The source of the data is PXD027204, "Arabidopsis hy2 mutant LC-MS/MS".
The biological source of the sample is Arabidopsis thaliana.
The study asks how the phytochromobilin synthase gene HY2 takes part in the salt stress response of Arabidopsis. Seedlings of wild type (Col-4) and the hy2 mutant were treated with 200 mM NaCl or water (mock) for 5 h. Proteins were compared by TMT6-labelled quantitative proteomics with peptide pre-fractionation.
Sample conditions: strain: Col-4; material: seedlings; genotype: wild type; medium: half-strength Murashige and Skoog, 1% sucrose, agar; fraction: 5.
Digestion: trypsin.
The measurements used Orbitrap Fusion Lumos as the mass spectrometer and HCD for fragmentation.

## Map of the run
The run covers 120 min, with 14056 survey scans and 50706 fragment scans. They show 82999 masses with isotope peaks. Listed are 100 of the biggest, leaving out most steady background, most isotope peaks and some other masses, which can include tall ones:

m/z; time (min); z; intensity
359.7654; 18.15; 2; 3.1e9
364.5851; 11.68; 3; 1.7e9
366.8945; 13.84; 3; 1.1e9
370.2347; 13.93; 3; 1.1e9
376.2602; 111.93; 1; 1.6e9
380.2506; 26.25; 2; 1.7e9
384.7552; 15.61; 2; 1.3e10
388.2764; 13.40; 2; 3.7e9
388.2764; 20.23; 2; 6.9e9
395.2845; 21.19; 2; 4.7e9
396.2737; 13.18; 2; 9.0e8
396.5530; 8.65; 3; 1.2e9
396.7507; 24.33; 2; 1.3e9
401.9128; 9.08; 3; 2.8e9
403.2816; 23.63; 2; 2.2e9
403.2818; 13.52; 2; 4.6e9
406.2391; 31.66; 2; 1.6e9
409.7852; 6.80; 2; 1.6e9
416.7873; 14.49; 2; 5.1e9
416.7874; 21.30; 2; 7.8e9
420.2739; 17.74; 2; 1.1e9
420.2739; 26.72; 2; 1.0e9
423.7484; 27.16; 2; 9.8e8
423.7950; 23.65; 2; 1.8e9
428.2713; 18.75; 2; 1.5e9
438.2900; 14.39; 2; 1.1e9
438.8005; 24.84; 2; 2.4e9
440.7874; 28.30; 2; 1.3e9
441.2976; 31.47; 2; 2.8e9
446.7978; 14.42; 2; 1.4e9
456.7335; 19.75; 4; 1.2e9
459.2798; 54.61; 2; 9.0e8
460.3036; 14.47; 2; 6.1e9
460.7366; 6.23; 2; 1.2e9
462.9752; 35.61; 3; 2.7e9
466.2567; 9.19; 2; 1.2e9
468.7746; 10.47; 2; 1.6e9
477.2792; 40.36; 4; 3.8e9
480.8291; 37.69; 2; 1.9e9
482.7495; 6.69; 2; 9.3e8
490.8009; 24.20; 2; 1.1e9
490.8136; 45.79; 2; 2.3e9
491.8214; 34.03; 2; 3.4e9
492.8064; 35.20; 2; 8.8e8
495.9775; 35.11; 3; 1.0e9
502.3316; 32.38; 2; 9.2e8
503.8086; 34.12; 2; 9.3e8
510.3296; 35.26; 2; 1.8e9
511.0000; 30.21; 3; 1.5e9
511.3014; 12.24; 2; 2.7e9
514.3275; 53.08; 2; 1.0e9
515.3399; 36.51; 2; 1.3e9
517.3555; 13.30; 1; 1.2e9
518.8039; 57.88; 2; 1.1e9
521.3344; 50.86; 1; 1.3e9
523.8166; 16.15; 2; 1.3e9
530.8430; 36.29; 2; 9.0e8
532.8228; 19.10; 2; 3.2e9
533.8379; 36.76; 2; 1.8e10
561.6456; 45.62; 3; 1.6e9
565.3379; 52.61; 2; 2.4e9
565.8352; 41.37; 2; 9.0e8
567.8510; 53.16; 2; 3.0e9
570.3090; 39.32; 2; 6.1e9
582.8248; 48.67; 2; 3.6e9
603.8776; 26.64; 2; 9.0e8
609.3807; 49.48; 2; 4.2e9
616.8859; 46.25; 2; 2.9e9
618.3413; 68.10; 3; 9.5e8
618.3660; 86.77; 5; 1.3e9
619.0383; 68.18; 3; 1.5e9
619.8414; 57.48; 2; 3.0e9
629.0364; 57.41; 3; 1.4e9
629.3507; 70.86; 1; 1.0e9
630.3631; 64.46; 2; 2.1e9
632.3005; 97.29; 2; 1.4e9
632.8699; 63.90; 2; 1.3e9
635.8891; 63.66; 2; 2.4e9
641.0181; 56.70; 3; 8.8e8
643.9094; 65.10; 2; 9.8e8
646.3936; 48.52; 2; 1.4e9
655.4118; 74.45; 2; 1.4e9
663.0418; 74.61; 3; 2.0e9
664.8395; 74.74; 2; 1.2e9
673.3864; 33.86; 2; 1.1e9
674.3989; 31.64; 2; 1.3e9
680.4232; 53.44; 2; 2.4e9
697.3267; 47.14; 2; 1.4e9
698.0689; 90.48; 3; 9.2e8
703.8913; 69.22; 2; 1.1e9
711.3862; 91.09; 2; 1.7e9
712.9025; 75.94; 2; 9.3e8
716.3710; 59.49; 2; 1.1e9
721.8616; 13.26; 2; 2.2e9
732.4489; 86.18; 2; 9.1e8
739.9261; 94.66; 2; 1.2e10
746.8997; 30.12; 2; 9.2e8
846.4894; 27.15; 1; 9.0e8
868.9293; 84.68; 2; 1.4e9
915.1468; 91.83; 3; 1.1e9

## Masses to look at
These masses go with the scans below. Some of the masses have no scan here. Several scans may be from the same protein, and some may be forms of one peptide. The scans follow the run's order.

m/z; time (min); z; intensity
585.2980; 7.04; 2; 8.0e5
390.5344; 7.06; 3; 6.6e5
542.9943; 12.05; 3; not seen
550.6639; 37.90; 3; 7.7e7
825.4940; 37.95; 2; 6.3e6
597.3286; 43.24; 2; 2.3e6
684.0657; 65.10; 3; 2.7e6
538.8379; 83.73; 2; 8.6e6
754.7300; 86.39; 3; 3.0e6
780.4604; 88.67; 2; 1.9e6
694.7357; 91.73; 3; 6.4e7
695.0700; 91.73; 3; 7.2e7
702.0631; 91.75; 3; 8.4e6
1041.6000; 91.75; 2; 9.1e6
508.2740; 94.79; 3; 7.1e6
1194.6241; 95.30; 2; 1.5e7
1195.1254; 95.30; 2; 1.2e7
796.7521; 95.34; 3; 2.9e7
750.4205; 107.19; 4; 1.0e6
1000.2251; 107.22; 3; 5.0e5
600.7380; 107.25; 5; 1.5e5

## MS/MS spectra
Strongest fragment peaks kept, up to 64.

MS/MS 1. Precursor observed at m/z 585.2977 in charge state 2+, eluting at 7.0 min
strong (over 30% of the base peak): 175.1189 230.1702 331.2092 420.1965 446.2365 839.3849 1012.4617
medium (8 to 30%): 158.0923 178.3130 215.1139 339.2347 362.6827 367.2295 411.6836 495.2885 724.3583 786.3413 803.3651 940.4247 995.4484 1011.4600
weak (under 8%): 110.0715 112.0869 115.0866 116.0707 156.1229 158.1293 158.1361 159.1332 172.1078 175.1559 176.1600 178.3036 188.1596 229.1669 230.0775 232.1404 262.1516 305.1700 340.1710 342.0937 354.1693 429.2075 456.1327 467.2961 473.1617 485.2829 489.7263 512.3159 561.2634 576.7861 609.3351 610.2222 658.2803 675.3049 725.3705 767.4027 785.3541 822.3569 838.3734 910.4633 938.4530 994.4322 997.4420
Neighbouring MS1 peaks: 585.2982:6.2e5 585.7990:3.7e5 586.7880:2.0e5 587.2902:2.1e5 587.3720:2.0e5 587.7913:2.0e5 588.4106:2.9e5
Ions assigned: y1 +R at 175.1189, y2 +G at 232.1404, y3 +V at 331.2092, y4 +D at 446.2365, y5 +D at 561.2634, y6 +N at 675.3049, y7 +Q at 803.3651, b1 +[+229.1629]-H at 367.2295, b2 +Q at 495.2885, b3 +N at 609.3351, b4 +D at 724.3583, b4 2+ at 362.6827, b5 +D at 839.3849, b5 2+ at 420.1965, b6 +V at 938.4530, y1-NH3 at 158.0923, y2-NH3 at 215.1139, y4-NH3 at 429.2075, y6-NH3 at 658.2803, y7-H2O at 785.3541, y7-NH3 at 786.3413, b4-NH3 2+ at 354.1693, b5-NH3 at 822.3569, b5-NH3 2+ at 411.6836, b7-NH3 2+ at 489.7263, a1 at 339.2347, a2 at 467.2961, a6 at 910.4633, p-NH3 2+ at 576.7861, int. ND at 230.0775, int. QNDD at 473.1617, imm. H at 110.0715, imm. R-NH3 at 112.0869, whole tag at 230.1702
Peptide: [+229.1629]-HQNDDVGR
Assignment confidence: firm, 99%
Source protein: Probable E3 ubiquitin-protein ligase ARI5 (ARI5, Q8L829)

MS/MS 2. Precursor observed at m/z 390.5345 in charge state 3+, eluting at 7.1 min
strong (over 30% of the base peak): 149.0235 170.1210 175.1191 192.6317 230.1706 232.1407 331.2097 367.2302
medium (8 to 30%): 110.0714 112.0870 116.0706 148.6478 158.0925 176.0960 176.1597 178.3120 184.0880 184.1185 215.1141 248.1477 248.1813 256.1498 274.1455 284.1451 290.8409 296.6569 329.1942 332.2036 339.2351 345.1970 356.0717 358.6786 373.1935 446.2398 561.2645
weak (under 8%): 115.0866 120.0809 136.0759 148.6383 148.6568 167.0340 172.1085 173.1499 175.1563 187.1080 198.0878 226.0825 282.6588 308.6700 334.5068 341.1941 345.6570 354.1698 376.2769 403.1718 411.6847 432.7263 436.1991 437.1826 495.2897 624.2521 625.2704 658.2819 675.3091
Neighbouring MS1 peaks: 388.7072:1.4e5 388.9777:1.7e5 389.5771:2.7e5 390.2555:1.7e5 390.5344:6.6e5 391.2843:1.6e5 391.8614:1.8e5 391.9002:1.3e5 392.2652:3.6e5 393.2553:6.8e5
The same neutral mass as scan 1, at another charge and at about the same time. Shared peaks include scan 1's b1, b2, y1, y2, y3, y4, y5 and y6.
Ions assigned: y1 +R at 175.1191, y2 +G at 232.1407, y3 +V at 331.2097, y4 +D at 446.2398, y5 +D at 561.2645, y6 +N at 675.3091, b1 +[+229.1629]-H at 367.2302, b1 2+ at 184.1185, b2 +Q at 495.2897, b2 2+ at 248.1477, y1-NH3 at 158.0925, y2-NH3 at 215.1141, y6-NH3 at 658.2819, b3-NH3 2+ at 296.6569, b4-NH3 2+ at 354.1698, b5-NH3 2+ at 411.6847, a1 at 339.2351, imm. H at 110.0714, imm. R-NH3 at 112.0870, whole tag at 230.1706
Peptide: [+229.1629]-HQNDDVGR
Assignment confidence: firm, 99%
Source protein: Probable E3 ubiquitin-protein ligase ARI5 (ARI5, Q8L829)

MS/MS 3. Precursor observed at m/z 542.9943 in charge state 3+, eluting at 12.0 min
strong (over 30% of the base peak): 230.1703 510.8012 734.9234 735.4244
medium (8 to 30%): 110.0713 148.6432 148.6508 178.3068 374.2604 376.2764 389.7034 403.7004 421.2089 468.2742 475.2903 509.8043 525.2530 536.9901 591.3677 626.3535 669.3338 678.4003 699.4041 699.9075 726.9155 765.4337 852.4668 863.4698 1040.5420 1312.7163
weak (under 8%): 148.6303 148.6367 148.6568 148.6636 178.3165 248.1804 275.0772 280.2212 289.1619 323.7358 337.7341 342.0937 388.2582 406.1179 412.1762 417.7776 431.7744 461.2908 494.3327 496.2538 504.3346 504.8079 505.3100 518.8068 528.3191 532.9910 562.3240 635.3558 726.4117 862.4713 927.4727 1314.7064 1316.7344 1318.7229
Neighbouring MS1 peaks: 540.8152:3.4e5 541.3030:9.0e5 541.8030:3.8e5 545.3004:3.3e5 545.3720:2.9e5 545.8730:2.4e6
Ions assigned: y1 +K[+229.1629] at 376.2764, y2 +Q at 504.3346, y3 +S at 591.3677, y4 +S at 678.4003, y5 +S at 765.4337, y6 +S at 852.4668, y8 +ST at 1040.5420, b2 2+ +[+229.1629]-K[+229.1629]S at 337.7341, b3 2+ +T at 388.2582, b4 2+ +S at 431.7744, b5 2+ +S at 475.2903, b6 2+ +S at 518.8068, b7 2+ +S at 562.3240, b8 2+ +Q at 626.3535, b6-H2O 2+ at 509.8043, p-H2O 3+ at 536.9901, whole tag at 230.1703
Peptide: [+229.1629]-K[+229.1629]STSSSSQK[+229.1629]
Assignment confidence: firm, 99%
Source protein: Putative WEB family protein At1g65010, chloroplastic (At1g65010, F4I8B9)

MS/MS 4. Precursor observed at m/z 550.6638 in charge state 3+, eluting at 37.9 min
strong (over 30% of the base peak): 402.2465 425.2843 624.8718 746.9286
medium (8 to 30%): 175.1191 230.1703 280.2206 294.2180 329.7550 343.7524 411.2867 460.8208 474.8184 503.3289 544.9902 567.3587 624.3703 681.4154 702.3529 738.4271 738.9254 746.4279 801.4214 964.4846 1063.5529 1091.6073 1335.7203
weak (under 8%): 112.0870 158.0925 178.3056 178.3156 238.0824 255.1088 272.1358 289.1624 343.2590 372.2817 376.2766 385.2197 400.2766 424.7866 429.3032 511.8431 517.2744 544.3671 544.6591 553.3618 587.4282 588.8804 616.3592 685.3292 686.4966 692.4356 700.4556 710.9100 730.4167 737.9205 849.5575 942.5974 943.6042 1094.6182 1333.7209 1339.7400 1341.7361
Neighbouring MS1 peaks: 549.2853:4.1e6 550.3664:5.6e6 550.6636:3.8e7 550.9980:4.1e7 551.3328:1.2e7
Ions assigned: y1 +R at 175.1191, y2 +N at 289.1624, y3 +L at 402.2465, y4 +D at 517.2744, y6 +GQ at 702.3529, y7 +V at 801.4214, y8 +Y at 964.4846, y9 +V at 1063.5529, b1 +[+229.1629]-K[+229.1629] at 587.4282, b1 2+ at 294.2180, b2 +V at 686.4966, b2 2+ at 343.7524, b3 +Y at 849.5575, b3 2+ at 425.2843, b4 2+ +V at 474.8184, b5 2+ +G at 503.3289, b6 2+ +Q at 567.3587, b7 2+ +D at 624.8718, b8 2+ +L at 681.4154, y1-NH3 at 158.0925, y2-NH3 at 272.1358, y3-NH3 at 385.2197, y6-NH3 at 685.3292, b7-NH3 2+ at 616.3592, p-H2O 3+ at 544.6591, p-NH3 3+ at 544.9902, imm. R-NH3 at 112.0870, whole tag at 230.1703
Peptide: [+229.1629]-K[+229.1629]VYVGQDLNR
Assignment confidence: fair, 65%
Lower-ranked matches: [+229.1629]-K[+229.1629]VYVGQDINR (speculative, 35%)
I/L variants: identical fragment masses.
Source protein: Jacalin-related lectin 22 (JAL22, O80950) (or a close relative)

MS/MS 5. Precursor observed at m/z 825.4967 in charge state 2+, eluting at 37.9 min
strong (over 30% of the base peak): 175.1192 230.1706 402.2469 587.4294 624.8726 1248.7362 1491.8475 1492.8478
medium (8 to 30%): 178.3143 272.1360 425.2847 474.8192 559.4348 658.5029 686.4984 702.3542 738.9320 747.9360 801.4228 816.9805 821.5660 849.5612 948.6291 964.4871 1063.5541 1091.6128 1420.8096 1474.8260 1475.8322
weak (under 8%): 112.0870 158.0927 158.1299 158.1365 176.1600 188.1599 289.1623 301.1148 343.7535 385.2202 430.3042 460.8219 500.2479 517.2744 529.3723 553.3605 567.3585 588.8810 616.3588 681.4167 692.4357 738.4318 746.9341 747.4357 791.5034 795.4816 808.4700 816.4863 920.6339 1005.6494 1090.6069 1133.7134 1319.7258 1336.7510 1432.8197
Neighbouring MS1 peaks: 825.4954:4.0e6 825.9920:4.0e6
Ions assigned: y1 +R at 175.1192, y2 +N at 289.1623, y3 +L at 402.2469, y4 +D at 517.2744, y6 +GQ at 702.3542, y7 +V at 801.4228, y8 +Y at 964.4871, y9 +V at 1063.5541, b1 +[+229.1629]-K[+229.1629] at 587.4294, b2 +V at 686.4984, b3 +Y at 849.5612, b4 +V at 948.6291, b5 +G at 1005.6494, b6 +Q at 1133.7134, b6 2+ at 567.3585, b7 +D at 1248.7362, b7 2+ at 624.8726, b8 2+ +L at 681.4167, b9 2+ +N at 738.4318, y1-NH3 at 158.0927, y2-NH3 at 272.1360, y3-NH3 at 385.2202, y4-NH3 at 500.2479, b7-NH3 2+ at 616.3588, a1 at 559.4348, a2 at 658.5029, a3 at 821.5660, a4 at 920.6339, p-H2O 2+ at 816.4863, p-NH3 2+ at 816.9805, int. GQD at 301.1148, imm. R-NH3 at 112.0870, whole tag at 230.1706, b9 2+ isotope at 738.9320
Peptide: [+229.1629]-K[+229.1629]VYVGQDLNR
Assignment confidence: tentative, 60%
Lower-ranked matches: [+229.1629]-K[+229.1629]VYVGQDINR (speculative, 30%)
I/L variants: identical fragment masses.
Source protein: Jacalin-related lectin 22 (JAL22, O80950) (or a close relative)

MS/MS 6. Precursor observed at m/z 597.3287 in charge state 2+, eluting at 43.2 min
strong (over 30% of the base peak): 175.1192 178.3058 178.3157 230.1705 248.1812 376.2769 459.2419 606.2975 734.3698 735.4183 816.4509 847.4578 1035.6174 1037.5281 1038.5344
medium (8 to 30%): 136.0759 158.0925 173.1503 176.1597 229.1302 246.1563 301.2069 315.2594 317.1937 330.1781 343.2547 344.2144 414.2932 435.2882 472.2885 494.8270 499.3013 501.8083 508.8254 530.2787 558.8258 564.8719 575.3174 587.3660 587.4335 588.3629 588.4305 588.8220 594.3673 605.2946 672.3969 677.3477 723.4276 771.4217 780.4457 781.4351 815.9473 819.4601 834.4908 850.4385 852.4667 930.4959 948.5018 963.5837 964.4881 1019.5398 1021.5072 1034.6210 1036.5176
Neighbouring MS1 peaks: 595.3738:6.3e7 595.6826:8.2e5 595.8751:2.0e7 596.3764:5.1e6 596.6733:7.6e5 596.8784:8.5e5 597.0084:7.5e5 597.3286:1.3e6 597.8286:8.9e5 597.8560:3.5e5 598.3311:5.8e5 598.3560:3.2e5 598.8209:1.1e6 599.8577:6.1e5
Ions assigned: y1 +R at 175.1192, y2 +A at 246.1563, y7 at 735.4183, y8 +D at 850.4385, b1 +[+229.1629]-N at 344.2144, b2 +D at 459.2419, b3 +A at 530.2787, b4 +F at 677.3477, b5 +G at 734.3698, b6 +I at 847.4578, b7 +T at 948.5018, b8 +A at 1019.5398, y1-NH3 at 158.0925, y2-NH3 at 229.1302, y3-NH3 at 330.1781, y5-H2O at 499.3013, b7-H2O at 930.4959, a6 at 819.4601, p-NH3 2+ at 588.8220, whole tag at 230.1705
Peptide: [+229.1629]-NDAFGITAR
Assignment confidence: firm, 99%
Source protein: Peptidase A1 domain-containing protein (C24_LOCUS22587, A0A5S9Y5G8)

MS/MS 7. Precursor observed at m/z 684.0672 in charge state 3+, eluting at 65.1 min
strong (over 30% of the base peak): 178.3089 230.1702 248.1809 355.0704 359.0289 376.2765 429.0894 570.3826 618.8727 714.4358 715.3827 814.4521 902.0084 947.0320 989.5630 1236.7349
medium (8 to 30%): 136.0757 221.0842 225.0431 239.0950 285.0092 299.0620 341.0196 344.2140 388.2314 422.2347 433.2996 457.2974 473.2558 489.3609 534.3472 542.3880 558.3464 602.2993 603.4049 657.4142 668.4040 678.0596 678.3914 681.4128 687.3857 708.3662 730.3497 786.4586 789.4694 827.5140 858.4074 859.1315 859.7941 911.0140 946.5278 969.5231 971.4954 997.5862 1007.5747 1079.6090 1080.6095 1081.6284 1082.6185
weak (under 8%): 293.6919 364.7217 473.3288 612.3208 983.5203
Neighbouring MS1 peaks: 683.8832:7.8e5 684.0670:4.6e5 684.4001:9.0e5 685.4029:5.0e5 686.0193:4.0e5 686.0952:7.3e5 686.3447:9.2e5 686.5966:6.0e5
Ions assigned: y1 +K[+229.1629] at 376.2765, y2 +L at 489.3609, b1 +[+229.1629]-N at 344.2140, b2 +L at 457.2974, b3 +T at 558.3464, p-NH3 3+ at 678.0596, whole tag at 230.1702, p-NH3 3+ isotope at 678.3914
Peptide: [+229.1629]-NLTRLDDVQEFLK[+229.1629] with an M+1 precursor
Assignment confidence: speculative, 35%

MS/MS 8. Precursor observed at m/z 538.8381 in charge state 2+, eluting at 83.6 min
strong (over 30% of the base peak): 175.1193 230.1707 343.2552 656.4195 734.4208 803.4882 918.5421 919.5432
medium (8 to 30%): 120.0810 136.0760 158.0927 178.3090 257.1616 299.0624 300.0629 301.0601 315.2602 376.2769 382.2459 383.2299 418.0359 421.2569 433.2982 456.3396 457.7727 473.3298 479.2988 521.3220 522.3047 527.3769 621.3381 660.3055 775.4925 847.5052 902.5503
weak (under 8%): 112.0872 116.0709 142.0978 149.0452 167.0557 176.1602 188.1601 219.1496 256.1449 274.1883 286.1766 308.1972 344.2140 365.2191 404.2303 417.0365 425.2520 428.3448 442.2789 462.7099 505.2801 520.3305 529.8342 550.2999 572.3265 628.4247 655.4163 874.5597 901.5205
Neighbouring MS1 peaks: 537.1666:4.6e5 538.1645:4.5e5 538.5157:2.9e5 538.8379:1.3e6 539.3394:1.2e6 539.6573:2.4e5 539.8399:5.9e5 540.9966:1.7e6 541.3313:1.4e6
Ions assigned: y1 +R at 175.1193, y2 +V at 274.1883, y3 +F at 421.2569, y4 +E at 550.2999, y5 +A at 621.3381, y6 +I at 734.4208, b1 +[+229.1629]-L at 343.2552, b2 +I at 456.3396, b3 +A at 527.3769, b4 +E at 656.4195, b5 +F at 803.4882, b6 +V at 902.5503, y1-NH3 at 158.0927, y2-NH3 at 257.1616, y3-NH3 at 404.2303, a1 at 315.2602, a2 at 428.3448, a4 at 628.4247, a5 at 775.4925, a6 at 874.5597, p-H2O 2+ at 529.8342, imm. R-NH3 at 112.0872, imm. F at 120.0810, whole tag at 230.1707
Peptide: [+229.1629]-LIAEFVR
Assignment confidence: firm, 99%
Source protein: SAP domain-containing protein (AXX17_At4g45060, A0A178V0X9)

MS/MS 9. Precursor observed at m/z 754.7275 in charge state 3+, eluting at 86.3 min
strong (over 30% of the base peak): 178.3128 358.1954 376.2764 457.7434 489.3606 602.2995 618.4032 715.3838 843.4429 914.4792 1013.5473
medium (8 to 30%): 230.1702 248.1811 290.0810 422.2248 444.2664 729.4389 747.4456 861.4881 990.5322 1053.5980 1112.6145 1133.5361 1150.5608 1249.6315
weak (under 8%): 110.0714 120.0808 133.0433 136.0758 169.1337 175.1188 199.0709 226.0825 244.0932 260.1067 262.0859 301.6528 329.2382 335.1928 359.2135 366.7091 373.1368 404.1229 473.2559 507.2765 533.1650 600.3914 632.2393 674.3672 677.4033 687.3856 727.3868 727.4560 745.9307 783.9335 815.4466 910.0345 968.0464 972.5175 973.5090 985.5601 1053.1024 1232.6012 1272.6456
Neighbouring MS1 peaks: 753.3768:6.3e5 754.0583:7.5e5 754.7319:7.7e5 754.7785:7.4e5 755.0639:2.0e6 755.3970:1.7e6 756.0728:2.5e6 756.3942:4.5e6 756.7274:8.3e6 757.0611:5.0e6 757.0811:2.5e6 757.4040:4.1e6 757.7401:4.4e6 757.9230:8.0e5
Ions assigned: y1 +K[+229.1629] at 376.2764, y2 +L at 489.3606, y3 +E at 618.4032, y4 +E at 747.4456, y5 +N at 861.4881, y6 +E at 990.5322, y7 +C[+57.0215] at 1150.5608, y8 +V at 1249.6315, b1 +[+229.1629]-E at 359.2135, b2 +N at 473.2559, b3 +E at 602.2995, b4 +L at 715.3838, b5 +Q at 843.4429, b6 +A at 914.4792, b7 +V at 1013.5473, b8 +V at 1112.6145, b9 +C[+57.0215] at 1272.6456, y3-H2O at 600.3914, y4-H2O at 729.4389, y6-H2O at 972.5175, y6-NH3 at 973.5090, y7-NH3 at 1133.5361, y8-NH3 at 1232.6012, a4 at 687.3856, a5 at 815.4466, int. NE-H2O at 226.0825, int. NE at 244.0932, int. VC[+57.0215] at 260.1067, int. C[+57.0215]E-CO at 262.0859, int. C[+57.0215]E at 290.0810, int. ENE at 373.1368, int. C[+57.0215]EN at 404.1229, int. C[+57.0215]ENE at 533.1650, imm. C(cam) at 133.0433, whole tag at 230.1702
Peptide: [+229.1629]-ENELQAVVC[+57.0215]ENEELK[+229.1629]
Assignment confidence: firm, 99%
Source protein: Putative WEB family protein At1g65010, chloroplastic (At1g65010, F4I8B9)

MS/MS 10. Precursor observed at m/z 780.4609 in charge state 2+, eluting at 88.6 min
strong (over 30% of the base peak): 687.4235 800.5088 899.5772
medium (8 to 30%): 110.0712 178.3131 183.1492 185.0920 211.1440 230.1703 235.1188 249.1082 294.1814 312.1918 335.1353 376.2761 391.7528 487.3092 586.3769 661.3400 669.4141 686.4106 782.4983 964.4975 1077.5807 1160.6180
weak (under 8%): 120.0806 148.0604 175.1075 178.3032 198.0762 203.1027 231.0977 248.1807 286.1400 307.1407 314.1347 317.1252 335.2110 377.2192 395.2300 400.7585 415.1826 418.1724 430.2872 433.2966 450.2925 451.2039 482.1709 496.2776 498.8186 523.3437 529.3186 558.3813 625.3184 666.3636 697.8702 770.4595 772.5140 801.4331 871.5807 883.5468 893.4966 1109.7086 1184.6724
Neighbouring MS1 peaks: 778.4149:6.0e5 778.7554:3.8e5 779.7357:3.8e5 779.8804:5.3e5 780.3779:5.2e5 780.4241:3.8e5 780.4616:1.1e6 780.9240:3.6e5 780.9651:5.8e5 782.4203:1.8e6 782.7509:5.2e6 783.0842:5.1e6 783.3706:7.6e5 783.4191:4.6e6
Ions assigned: y1 +E at 148.0604, y2 +T at 249.1082, y4 +TT at 451.2039, y6 +PI at 661.3400, b2 +[+229.1629]-SI at 430.2872, b3 +G at 487.3092, b4 +V at 586.3769, b5 +T at 687.4235, b6 +I at 800.5088, b7 +V at 899.5772, b9 +PI at 1109.7086, y2-H2O at 231.0977, b5-H2O at 669.4141, b6-H2O at 782.4983, a4 at 558.3813, a6 at 772.5140, a7 at 871.5807, int. TT-CO at 175.1075, int. PI-CO at 183.1492, int. TT-H2O at 185.0920, int. TT at 203.1027, int. PI at 211.1440, int. PIT-H2O at 294.1814, int. PIT at 312.1918, whole tag at 230.1703
Peptide: [+229.1629]-SIGVTIVPITTTE
Assignment confidence: firm, 99%
Source protein: Jacalin-related lectin 22 (JAL22, O80950)

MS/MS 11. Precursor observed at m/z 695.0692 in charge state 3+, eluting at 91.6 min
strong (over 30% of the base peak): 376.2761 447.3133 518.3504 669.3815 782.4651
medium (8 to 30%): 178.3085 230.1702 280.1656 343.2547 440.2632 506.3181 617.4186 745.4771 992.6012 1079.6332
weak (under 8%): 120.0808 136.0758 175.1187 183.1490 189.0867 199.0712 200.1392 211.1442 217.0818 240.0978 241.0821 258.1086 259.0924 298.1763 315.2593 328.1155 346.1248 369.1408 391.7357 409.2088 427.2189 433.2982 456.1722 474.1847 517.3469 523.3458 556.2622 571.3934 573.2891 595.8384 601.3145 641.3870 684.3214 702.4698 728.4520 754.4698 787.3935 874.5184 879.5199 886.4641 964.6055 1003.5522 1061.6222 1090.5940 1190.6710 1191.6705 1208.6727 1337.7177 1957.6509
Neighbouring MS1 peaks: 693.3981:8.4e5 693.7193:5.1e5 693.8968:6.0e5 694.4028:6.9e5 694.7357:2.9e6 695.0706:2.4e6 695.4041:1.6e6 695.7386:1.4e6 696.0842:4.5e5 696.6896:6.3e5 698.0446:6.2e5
Ions assigned: y1 +K[+229.1629] at 376.2761, y2 +A at 447.3133, y3 +A at 518.3504, y4 +V at 617.4186, y5 +Q at 745.4771, y6 +E at 874.5184, y8 +SE at 1090.5940, b1 +[+229.1629]-I at 343.2547, b2 +Y at 506.3181, b3 +Y at 669.3815, b4 +L at 782.4651, b5 +P at 879.5199, b6 +L at 992.6012, b7 +S at 1079.6332, b8 +E at 1208.6727, b9 +E at 1337.7177, y5-NH3 at 728.4520, b7-H2O at 1061.6222, b8-H2O at 1190.6710, a1 at 315.2593, a3 at 641.3870, a4 at 754.4698, a6 at 964.6055, int. LP-CO at 183.1490, int. SE-CO at 189.0867, int. SE-H2O at 199.0712, int. LP at 211.1442, int. SE at 217.0818, int. EQ-H2O at 240.0978, int. EE-H2O at 241.0821, int. EQ at 258.1086, int. EE at 259.0924, int. PLS-H2O at 280.1656, int. PLS at 298.1763, int. SEE-H2O at 328.1155, int. SEE at 346.1248, int. PLSE at 427.2189, int. SEEQ at 474.1847, int. PLSEE at 556.2622, int. PLSEEQ at 684.3214, imm. Y at 136.0758, whole tag at 230.1702, b8-H2O isotope at 1191.6705
Peptide: [+229.1629]-IYYLPLSEEQVAAK[+229.1629] with an M+1 precursor
Assignment confidence: firm, 99%
Source protein: SAP domain-containing protein (AXX17_At4g45060, A0A178V0X9)

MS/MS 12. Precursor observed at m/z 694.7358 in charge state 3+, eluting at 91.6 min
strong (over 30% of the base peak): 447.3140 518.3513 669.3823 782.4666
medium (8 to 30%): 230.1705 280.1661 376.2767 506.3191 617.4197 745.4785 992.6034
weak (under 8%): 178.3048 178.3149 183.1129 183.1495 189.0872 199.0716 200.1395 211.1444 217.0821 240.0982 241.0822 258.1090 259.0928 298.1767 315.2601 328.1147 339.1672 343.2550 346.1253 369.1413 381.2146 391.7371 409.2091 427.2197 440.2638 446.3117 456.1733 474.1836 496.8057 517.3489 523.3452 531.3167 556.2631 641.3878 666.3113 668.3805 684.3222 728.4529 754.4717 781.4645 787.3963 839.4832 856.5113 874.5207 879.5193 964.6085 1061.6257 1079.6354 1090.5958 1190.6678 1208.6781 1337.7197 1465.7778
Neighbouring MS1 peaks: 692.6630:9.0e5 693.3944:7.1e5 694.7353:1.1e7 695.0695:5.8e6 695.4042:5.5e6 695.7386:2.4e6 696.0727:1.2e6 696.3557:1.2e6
Ions assigned: y1 +K[+229.1629] at 376.2767, y2 +A at 447.3140, y3 +A at 518.3513, y4 +V at 617.4197, y5 +Q at 745.4785, y6 +E at 874.5207, y8 +SE at 1090.5958, b1 +[+229.1629]-I at 343.2550, b2 +Y at 506.3191, b3 +Y at 669.3823, b4 +L at 782.4666, b5 +P at 879.5193, b6 +L at 992.6034, b7 +S at 1079.6354, b8 +E at 1208.6781, b9 +E at 1337.7197, b10 +Q at 1465.7778, y5-NH3 at 728.4529, y6-H2O at 856.5113, b7-H2O at 1061.6257, b8-H2O at 1190.6678, a1 at 315.2601, a3 at 641.3878, a4 at 754.4717, a6 at 964.6085, int. LP-CO at 183.1495, int. SE-CO at 189.0872, int. SE-H2O at 199.0716, int. LP at 211.1444, int. SE at 217.0821, int. EQ-H2O at 240.0982, int. EE-H2O at 241.0822, int. EQ at 258.1090, int. EE at 259.0928, int. PLS-H2O at 280.1661, int. PLS at 298.1767, int. SEE-H2O at 328.1147, int. SEE at 346.1253, int. PLSE at 427.2197, int. SEEQ at 474.1836, int. PLSEE at 556.2631, int. PLSEEQ at 684.3222, whole tag at 230.1705
Peptide: [+229.1629]-IYYLPLSEEQVAAK[+229.1629]
Assignment confidence: firm, 99%
Source protein: SAP domain-containing protein (AXX17_At4g45060, A0A178V0X9)

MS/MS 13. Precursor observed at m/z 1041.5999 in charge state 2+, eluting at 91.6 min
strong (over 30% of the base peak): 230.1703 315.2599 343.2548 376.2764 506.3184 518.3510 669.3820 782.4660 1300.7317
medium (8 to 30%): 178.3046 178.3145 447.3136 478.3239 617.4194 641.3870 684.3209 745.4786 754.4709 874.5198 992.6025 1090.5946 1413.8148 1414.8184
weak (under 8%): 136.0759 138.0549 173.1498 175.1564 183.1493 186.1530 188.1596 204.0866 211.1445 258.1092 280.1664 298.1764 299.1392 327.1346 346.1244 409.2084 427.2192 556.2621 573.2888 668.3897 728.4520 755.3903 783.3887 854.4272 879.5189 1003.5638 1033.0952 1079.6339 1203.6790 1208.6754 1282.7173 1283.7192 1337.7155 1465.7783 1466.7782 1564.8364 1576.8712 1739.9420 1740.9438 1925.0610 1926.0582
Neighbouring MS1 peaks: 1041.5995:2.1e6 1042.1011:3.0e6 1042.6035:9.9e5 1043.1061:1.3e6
The same neutral mass as scan 12, in a different charge state and at about the same time. Recurring here: that scan's b10, y1, y2, y3, y4, y5, y6 and y8.
Ions assigned: y1 +K[+229.1629] at 376.2764, y2 +A at 447.3136, y3 +A at 518.3510, y4 +V at 617.4194, y5 +Q at 745.4786, y6 +E at 874.5198, y7 +E at 1003.5638, y8 +S at 1090.5946, y9 +L at 1203.6790, y10 +P at 1300.7317, y11 +L at 1413.8148, y12 +Y at 1576.8712, y13 +Y at 1739.9420, b1 +[+229.1629]-I at 343.2548, b2 +Y at 506.3184, b3 +Y at 669.3820, b4 +L at 782.4660, b5 +P at 879.5189, b6 +L at 992.6025, b7 +S at 1079.6339, b8 +E at 1208.6754, b9 +E at 1337.7155, b10 +Q at 1465.7783, b11 +V at 1564.8364, y5-NH3 at 728.4520, y10-H2O at 1282.7173, a1 at 315.2599, a2 at 478.3239, a3 at 641.3870, a4 at 754.4709, int. LP-CO at 183.1493, int. LP at 211.1445, int. EQ at 258.1092, int. PLS-H2O at 280.1664, int. PLS at 298.1764, int. YY-CO at 299.1392, int. YY at 327.1346, int. SEE at 346.1244, int. PLSE at 427.2192, int. PLSEE at 556.2621, int. PLSEEQ at 684.3209, imm. Y at 136.0759, whole tag at 230.1703, y10-H2O isotope at 1283.7192, y11 isotope at 1414.8184, b10 isotope at 1466.7782, y13 isotope at 1740.9438
Peptide: [+229.1629]-IYYLPLSEEQVAAK[+229.1629]
Assignment confidence: firm, 99%
Source protein: SAP domain-containing protein (AXX17_At4g45060, A0A178V0X9)

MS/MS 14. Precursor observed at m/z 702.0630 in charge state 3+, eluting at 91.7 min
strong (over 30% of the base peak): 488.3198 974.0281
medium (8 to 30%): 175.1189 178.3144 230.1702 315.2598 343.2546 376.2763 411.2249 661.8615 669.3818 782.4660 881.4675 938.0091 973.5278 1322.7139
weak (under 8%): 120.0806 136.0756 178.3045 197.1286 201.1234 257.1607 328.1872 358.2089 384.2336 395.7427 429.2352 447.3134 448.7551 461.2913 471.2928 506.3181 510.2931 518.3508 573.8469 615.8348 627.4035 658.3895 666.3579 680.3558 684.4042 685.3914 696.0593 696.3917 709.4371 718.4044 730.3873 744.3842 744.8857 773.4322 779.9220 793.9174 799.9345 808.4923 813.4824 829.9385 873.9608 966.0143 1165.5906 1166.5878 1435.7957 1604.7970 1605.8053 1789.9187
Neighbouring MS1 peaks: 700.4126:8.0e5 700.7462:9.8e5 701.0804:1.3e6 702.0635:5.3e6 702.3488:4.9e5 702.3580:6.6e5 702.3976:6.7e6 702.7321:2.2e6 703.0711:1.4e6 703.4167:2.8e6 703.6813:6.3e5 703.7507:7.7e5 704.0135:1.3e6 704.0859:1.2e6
Compared with scan 12, the neutral mass is about 21.98 Da heavier. The peaks in common include scan 12's b1, b2, b3, b4, y1, y2 and y3.
Ions assigned: y1 +K[+229.1629] at 376.2763, y2 +A at 447.3134, y3 +A at 518.3508, y6 2+ +E[+21.9819]QV at 448.7551, y10 at 1322.7139, y10 2+ at 661.8615, y11 +L at 1435.7957, y11 2+ at 718.4044, y12 2+ +Y at 799.9345, y13 2+ +Y at 881.4675, b1 +[+229.1629]-I at 343.2546, b2 +Y at 506.3181, b3 +Y at 669.3818, b4 +L at 782.4660, a1 at 315.2598, p-H2O 3+ at 696.0593, p-NH3 3+ at 696.3917, imm. Y at 136.0756, whole tag at 230.1702
Peptide: [+229.1629]-IYYLPLSEEQVAAK[+229.1629] plus a sodium ion in place of a proton (+21.982 Da), site not determined
Assignment confidence: good, 90%
Source protein: SAP domain-containing protein (AXX17_At4g45060, A0A178V0X9)

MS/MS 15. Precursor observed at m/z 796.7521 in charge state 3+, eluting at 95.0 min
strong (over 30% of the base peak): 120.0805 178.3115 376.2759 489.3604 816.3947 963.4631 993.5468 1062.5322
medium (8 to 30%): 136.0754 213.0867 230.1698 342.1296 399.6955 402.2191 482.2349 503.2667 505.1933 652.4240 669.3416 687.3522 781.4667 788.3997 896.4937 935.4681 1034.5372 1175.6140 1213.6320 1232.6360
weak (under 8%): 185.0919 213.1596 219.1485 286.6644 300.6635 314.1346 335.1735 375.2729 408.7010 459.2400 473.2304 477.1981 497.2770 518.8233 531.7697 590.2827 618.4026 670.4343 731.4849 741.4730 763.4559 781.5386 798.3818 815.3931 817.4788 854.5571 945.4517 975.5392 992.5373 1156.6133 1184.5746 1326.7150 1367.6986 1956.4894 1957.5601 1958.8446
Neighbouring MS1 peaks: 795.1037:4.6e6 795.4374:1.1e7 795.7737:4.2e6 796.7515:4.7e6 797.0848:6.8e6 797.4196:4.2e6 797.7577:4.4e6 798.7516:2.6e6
Ions assigned: y1 +K[+229.1629] at 376.2759, y2 +I at 489.3604, y3 +Y at 652.4240, y4 +E at 781.4667, y5 +D at 896.4937, y6 +P at 993.5468, y6 2+ at 497.2770, y7 +Y at 1156.6133, y8 +G at 1213.6320, y9 +L at 1326.7150, b2 +[+229.1629]-GD at 402.2191, b3 +T at 503.2667, b5 +PS at 687.3522, b6 +E at 816.3947, b7 +F at 963.4631, b8 +V at 1062.5322, b9 +L at 1175.6140, b10 +G at 1232.6360, y4-H2O at 763.4559, y6-H2O at 975.5392, b5-H2O at 669.3416, b6-H2O at 798.3818, b7-H2O at 945.4517, a6 at 788.3997, a7 at 935.4681, a8 at 1034.5372, int. PS at 185.0919, int. PD at 213.0867, int. VL at 213.1596, int. DTP at 314.1346, int. PDE at 342.1296, int. YPDE at 505.1933, imm. F at 120.0805, imm. Y at 136.0754, whole tag at 230.1698
Peptide: [+229.1629]-GDTPSEFVLGYPDEYIK[+229.1629]
Assignment confidence: firm, 99%
Source protein: Jacalin-related lectin 22 (JAL22, O80950)

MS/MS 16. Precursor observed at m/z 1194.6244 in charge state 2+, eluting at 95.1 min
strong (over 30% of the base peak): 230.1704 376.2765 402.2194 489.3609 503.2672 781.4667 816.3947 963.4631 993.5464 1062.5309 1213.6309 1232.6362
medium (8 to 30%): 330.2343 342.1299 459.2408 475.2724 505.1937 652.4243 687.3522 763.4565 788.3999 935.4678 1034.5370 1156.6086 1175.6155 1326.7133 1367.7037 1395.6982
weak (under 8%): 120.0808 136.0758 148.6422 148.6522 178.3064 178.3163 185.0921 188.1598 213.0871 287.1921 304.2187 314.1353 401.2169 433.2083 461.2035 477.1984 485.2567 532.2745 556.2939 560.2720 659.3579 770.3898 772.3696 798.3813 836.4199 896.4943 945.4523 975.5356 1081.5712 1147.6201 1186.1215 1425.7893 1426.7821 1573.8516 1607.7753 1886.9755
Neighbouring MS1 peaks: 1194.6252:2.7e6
The same neutral mass as scan 15, at another charge and at about the same time. Recurring here: that scan's y2, y3, y4, y5, y6, y7, y8 and y9.
Ions assigned: y1 +K[+229.1629] at 376.2765, y2 +I at 489.3609, y3 +Y at 652.4243, y4 +E at 781.4667, y5 +D at 896.4943, y6 +P at 993.5464, y7 +Y at 1156.6086, y8 +G at 1213.6309, y9 +L at 1326.7133, y10 +V at 1425.7893, b1 +[+229.1629]-G at 287.1921, b2 +D at 402.2194, b3 +T at 503.2672, b5 +PS at 687.3522, b6 +E at 816.3947, b7 +F at 963.4631, b8 +V at 1062.5309, b9 +L at 1175.6155, b10 +G at 1232.6362, b11 +Y at 1395.6982, b13 +PD at 1607.7753, y4-H2O at 763.4565, y6-H2O at 975.5356, b3-H2O at 485.2567, b6-H2O at 798.3813, b7-H2O at 945.4523, a3 at 475.2724, a5 at 659.3579, a6 at 788.3999, a7 at 935.4678, a8 at 1034.5370, a9 at 1147.6201, a11 at 1367.7037, p-NH3 2+ at 1186.1215, int. PS at 185.0921, int. PD at 213.0871, int. DTP at 314.1353, int. PDE at 342.1299, int. PSEF at 461.2035, int. YPDE at 505.1937, int. PSEFV at 560.2720, imm. F at 120.0808, imm. Y at 136.0758, whole tag at 230.1704
Peptide: [+229.1629]-GDTPSEFVLGYPDEYIK[+229.1629]
Assignment confidence: firm, 99%
Source protein: Jacalin-related lectin 22 (JAL22, O80950)

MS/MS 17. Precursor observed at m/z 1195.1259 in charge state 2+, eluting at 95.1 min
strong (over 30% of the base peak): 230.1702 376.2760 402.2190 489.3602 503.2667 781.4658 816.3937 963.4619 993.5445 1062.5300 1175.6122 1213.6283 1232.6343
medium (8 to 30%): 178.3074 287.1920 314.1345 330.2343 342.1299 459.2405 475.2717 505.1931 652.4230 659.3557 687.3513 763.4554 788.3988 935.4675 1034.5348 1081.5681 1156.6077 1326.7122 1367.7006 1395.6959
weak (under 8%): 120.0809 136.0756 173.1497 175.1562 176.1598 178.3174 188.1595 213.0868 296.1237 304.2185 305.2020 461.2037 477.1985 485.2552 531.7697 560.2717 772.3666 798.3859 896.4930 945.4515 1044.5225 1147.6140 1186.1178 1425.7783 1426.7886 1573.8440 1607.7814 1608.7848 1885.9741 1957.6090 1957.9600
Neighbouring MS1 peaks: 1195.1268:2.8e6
Ions assigned: y1 +K[+229.1629] at 376.2760, y2 +I at 489.3602, y3 +Y at 652.4230, y4 +E at 781.4658, y5 +D at 896.4930, y6 +P at 993.5445, y7 +Y at 1156.6077, y8 +G at 1213.6283, y9 +L at 1326.7122, y10 +V at 1425.7783, y14 at 1885.9741, b1 +[+229.1629]-G at 287.1920, b2 +D at 402.2190, b3 +T at 503.2667, b5 +PS at 687.3513, b6 +E at 816.3937, b7 +F at 963.4619, b8 +V at 1062.5300, b9 +L at 1175.6122, b10 +G at 1232.6343, b11 +Y at 1395.6959, b13 +PD at 1607.7814, y4-H2O at 763.4554, b3-H2O at 485.2552, b6-H2O at 798.3859, b7-H2O at 945.4515, b8-H2O at 1044.5225, a3 at 475.2717, a5 at 659.3557, a6 at 788.3988, a7 at 935.4675, a8 at 1034.5348, a9 at 1147.6140, a11 at 1367.7006, p-NH3 2+ at 1186.1178, int. PD at 213.0868, int. DTP-H2O at 296.1237, int. DTP at 314.1345, int. PDE at 342.1299, int. PSEF at 461.2037, int. YPDE at 505.1931, int. PSEFV at 560.2717, imm. F at 120.0809, imm. Y at 136.0756, whole tag at 230.1702, y10 isotope at 1426.7886, b13 isotope at 1608.7848
Peptide: [+229.1629]-GDTPSEFVLGYPDEYIK[+229.1629] with an M+1 precursor
Assignment confidence: firm, 99%
Source protein: Jacalin-related lectin 22 (JAL22, O80950)

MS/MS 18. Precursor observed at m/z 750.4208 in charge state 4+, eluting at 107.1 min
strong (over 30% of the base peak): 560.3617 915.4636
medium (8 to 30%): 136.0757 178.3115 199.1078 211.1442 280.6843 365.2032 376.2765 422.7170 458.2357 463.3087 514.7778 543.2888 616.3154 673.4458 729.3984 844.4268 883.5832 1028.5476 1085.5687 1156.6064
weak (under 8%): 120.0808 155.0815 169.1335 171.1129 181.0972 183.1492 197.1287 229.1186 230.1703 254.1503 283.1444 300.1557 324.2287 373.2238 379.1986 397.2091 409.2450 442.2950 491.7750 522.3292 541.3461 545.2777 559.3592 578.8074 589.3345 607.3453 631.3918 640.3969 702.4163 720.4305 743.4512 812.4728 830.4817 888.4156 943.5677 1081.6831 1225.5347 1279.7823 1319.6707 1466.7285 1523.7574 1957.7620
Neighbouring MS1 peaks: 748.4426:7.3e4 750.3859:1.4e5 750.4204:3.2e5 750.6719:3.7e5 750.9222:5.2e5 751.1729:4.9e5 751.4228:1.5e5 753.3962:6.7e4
Ions assigned: y1 +K[+229.1629] at 376.2765, y2 +S at 463.3087, y3 +P at 560.3617, y3 2+ at 280.6843, y4 +I at 673.4458, y6 +PL at 883.5832, y6 2+ at 442.2950, y8 +PT at 1081.6831, y8 2+ at 541.3461, y10 +PT at 1279.7823, y10 2+ at 640.3969, b3 +[+229.1629]-EDA at 545.2777, b4 +A at 616.3154, b5 +I at 729.3984, b6 +D at 844.4268, b7 +A at 915.4636, b8 +L at 1028.5476, b9 +G at 1085.5687, b10 +A at 1156.6064, b11 +Y at 1319.6707, b12 +F at 1466.7285, b13 +G at 1523.7574, y10-H2O 2+ at 631.3918, int. GP at 155.0815, int. PV-CO at 169.1335, int. LG at 171.1129, int. PT-H2O at 181.0972, int. PL-CO at 183.1492, int. PV at 197.1287, int. PT at 199.1078, int. PL at 211.1442, int. ID at 229.1186, int. GPV at 254.1503, int. AID at 300.1557, int. PLI at 324.2287, int. PTPT at 397.2091, int. PTPL at 409.2450, int. PTPLI at 522.3292, int. PTPTPL at 607.3453, imm. F at 120.0808, imm. Y at 136.0757, whole tag at 230.1703
Peptide: [+229.1629]-EDAAIDALGAYFGPVPTPTPLIPSK[+229.1629]
Assignment confidence: firm, 99%
Source protein: Jacalin-related lectin 22 (JAL22, O80950)

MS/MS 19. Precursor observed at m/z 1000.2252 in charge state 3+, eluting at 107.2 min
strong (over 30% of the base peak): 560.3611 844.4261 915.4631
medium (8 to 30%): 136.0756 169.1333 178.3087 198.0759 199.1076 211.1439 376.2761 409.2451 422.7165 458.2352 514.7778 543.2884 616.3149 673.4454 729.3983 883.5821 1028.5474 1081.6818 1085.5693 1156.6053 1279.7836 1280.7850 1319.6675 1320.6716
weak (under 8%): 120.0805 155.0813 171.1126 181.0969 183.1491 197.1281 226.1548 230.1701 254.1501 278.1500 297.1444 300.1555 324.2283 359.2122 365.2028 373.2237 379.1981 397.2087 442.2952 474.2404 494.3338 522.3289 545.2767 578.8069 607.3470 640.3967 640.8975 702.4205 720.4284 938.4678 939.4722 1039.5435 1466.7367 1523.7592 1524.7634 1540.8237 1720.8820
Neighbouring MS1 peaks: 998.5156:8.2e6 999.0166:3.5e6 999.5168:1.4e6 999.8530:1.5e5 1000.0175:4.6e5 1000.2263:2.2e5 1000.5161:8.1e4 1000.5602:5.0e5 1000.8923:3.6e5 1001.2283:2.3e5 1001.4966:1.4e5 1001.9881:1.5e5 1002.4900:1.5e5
The same neutral mass as scan 18, at another charge and at about the same time. The peaks in common include scan 18's y1, y3, y4, y6, y6 2+, y8, y10 and y10 2+.
Ions assigned: y1 +K[+229.1629] at 376.2761, y3 +PS at 560.3611, y4 +I at 673.4454, y6 +PL at 883.5821, y6 2+ at 442.2952, y8 +PT at 1081.6818, y10 +PT at 1279.7836, y10 2+ at 640.3967, b1 +[+229.1629]-E at 359.2122, b2 +D at 474.2404, b3 +A at 545.2767, b4 +A at 616.3149, b5 +I at 729.3983, b6 +D at 844.4261, b7 +A at 915.4631, b8 +L at 1028.5474, b9 +G at 1085.5693, b10 +A at 1156.6053, b11 +Y at 1319.6675, b12 +F at 1466.7367, b13 +G at 1523.7592, int. GP at 155.0813, int. PV-CO at 169.1333, int. LG at 171.1126, int. PT-H2O at 181.0969, int. PL-CO at 183.1491, int. PV at 197.1281, int. PT at 199.1076, int. PL at 211.1439, int. GPV at 254.1501, int. AID at 300.1555, int. PLI at 324.2283, int. PTPT at 397.2087, int. PTPL at 409.2451, int. PTPLI at 522.3289, int. PTPTPL at 607.3470, imm. F at 120.0805, imm. Y at 136.0756, whole tag at 230.1701, y10 2+ isotope at 640.8975, y10 isotope at 1280.7850, b11 isotope at 1320.6716, b13 isotope at 1524.7634
Peptide: [+229.1629]-EDAAIDALGAYFGPVPTPTPLIPSK[+229.1629]
Assignment confidence: firm, 99%
Source protein: Jacalin-related lectin 22 (JAL22, O80950)

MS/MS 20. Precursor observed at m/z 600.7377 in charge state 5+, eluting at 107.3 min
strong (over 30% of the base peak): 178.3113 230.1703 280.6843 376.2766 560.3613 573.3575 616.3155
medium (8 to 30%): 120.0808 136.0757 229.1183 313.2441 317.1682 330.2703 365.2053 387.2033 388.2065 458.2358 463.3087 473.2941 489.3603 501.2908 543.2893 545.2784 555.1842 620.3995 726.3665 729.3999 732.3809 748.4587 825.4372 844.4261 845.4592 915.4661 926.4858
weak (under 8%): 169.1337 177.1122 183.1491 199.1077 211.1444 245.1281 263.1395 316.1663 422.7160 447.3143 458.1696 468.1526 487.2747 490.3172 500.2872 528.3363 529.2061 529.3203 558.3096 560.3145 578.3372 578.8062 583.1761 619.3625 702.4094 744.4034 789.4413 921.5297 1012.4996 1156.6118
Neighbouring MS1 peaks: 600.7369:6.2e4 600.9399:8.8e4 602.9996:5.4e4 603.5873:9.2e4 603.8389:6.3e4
Ions assigned: y1 +K[+229.1629] at 376.2766, y2 +S at 463.3087, y3 +P at 560.3613, y3 2+ at 280.6843, b3 +[+229.1629]-EDA at 545.2784, b4 +A at 616.3155, b5 +I at 729.3999, b6 +D at 844.4261, b7 +A at 915.4661, b10 +LGA at 1156.6118, imm. F at 120.0808, imm. Y at 136.0757, whole tag at 230.1703
Peptide: [+229.1629]-EDAAIDALGAYFGPVPTPTPLIPSK[+229.1629] with an M+1 precursor
Assignment confidence: good, 90%
Source protein: Jacalin-related lectin 22 (JAL22, O80950)

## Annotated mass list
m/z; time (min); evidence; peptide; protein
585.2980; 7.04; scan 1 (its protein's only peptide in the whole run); [+229.1629]-HQNDDVGR; ARI5 (rests on one peptide)
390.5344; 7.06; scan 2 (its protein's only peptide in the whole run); [+229.1629]-HQNDDVGR; ARI5 (rests on one peptide)
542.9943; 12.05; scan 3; [+229.1629]-K[+229.1629]STSSSSQK[+229.1629]; At1g65010
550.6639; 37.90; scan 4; [+229.1629]-K[+229.1629]VYVGQDLNR (I or L uncertain); JAL22 (or a close relative)
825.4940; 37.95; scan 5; [+229.1629]-K[+229.1629]VYVGQDLNR (I or L uncertain); JAL22 (or a close relative)
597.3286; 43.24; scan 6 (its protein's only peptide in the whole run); [+229.1629]-NDAFGITAR; Peptidase A1 domain-containing protein (A0A5S9Y5G8) (rests on one peptide)
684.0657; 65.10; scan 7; [+229.1629]-NLTRLDDVQEFLK[+229.1629] with an M+1 precursor (only a guess); -
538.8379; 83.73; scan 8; [+229.1629]-LIAEFVR; SAP domain-containing protein (A0A178V0X9)
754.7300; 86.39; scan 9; [+229.1629]-ENELQAVVC[+57.0215]ENEELK[+229.1629]; At1g65010
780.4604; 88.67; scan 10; [+229.1629]-SIGVTIVPITTTE; JAL22
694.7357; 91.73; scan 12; [+229.1629]-IYYLPLSEEQVAAK[+229.1629]; SAP domain-containing protein (A0A178V0X9)
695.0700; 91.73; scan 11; [+229.1629]-IYYLPLSEEQVAAK[+229.1629] with an M+1 precursor; SAP domain-containing protein (A0A178V0X9)
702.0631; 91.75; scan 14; [+229.1629]-IYYLPLSEEQVAAK[+229.1629] plus a sodium ion in place of a proton (+21.982 Da), site not determined; SAP domain-containing protein (A0A178V0X9)
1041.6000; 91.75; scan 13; [+229.1629]-IYYLPLSEEQVAAK[+229.1629]; SAP domain-containing protein (A0A178V0X9)
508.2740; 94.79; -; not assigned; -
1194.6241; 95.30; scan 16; [+229.1629]-GDTPSEFVLGYPDEYIK[+229.1629]; JAL22
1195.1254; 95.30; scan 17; [+229.1629]-GDTPSEFVLGYPDEYIK[+229.1629] with an M+1 precursor; JAL22
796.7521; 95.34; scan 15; [+229.1629]-GDTPSEFVLGYPDEYIK[+229.1629]; JAL22
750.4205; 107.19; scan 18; [+229.1629]-EDAAIDALGAYFGPVPTPTPLIPSK[+229.1629]; JAL22
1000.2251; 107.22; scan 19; [+229.1629]-EDAAIDALGAYFGPVPTPTPLIPSK[+229.1629]; JAL22
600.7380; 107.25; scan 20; [+229.1629]-EDAAIDALGAYFGPVPTPTPLIPSK[+229.1629] with an M+1 precursor; JAL22

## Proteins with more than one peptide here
- Scans 3 and 9: 2 peptides of Putative WEB family protein At1g65010, chloroplastic (At1g65010, F4I8B9). These scans cover residues 1002-1016 and 1337-1345 of its 1345 residues.
- Scans 4, 5, 10, 15, 16, 17, 18, 19 and 20: 4 peptides of Jacalin-related lectin 22 (JAL22, O80950). These scans cover residues 29-38, 216-232, 288-312 and 446-458 of its 458 residues. 1 of the peptides could also come from a close relative.
- Scans 8, 11, 12, 13 and 14: 2 peptides of SAP domain-containing protein (AXX17_At4g45060, A0A178V0X9). These scans cover residues 525-531 and 615-628 of its 635 residues.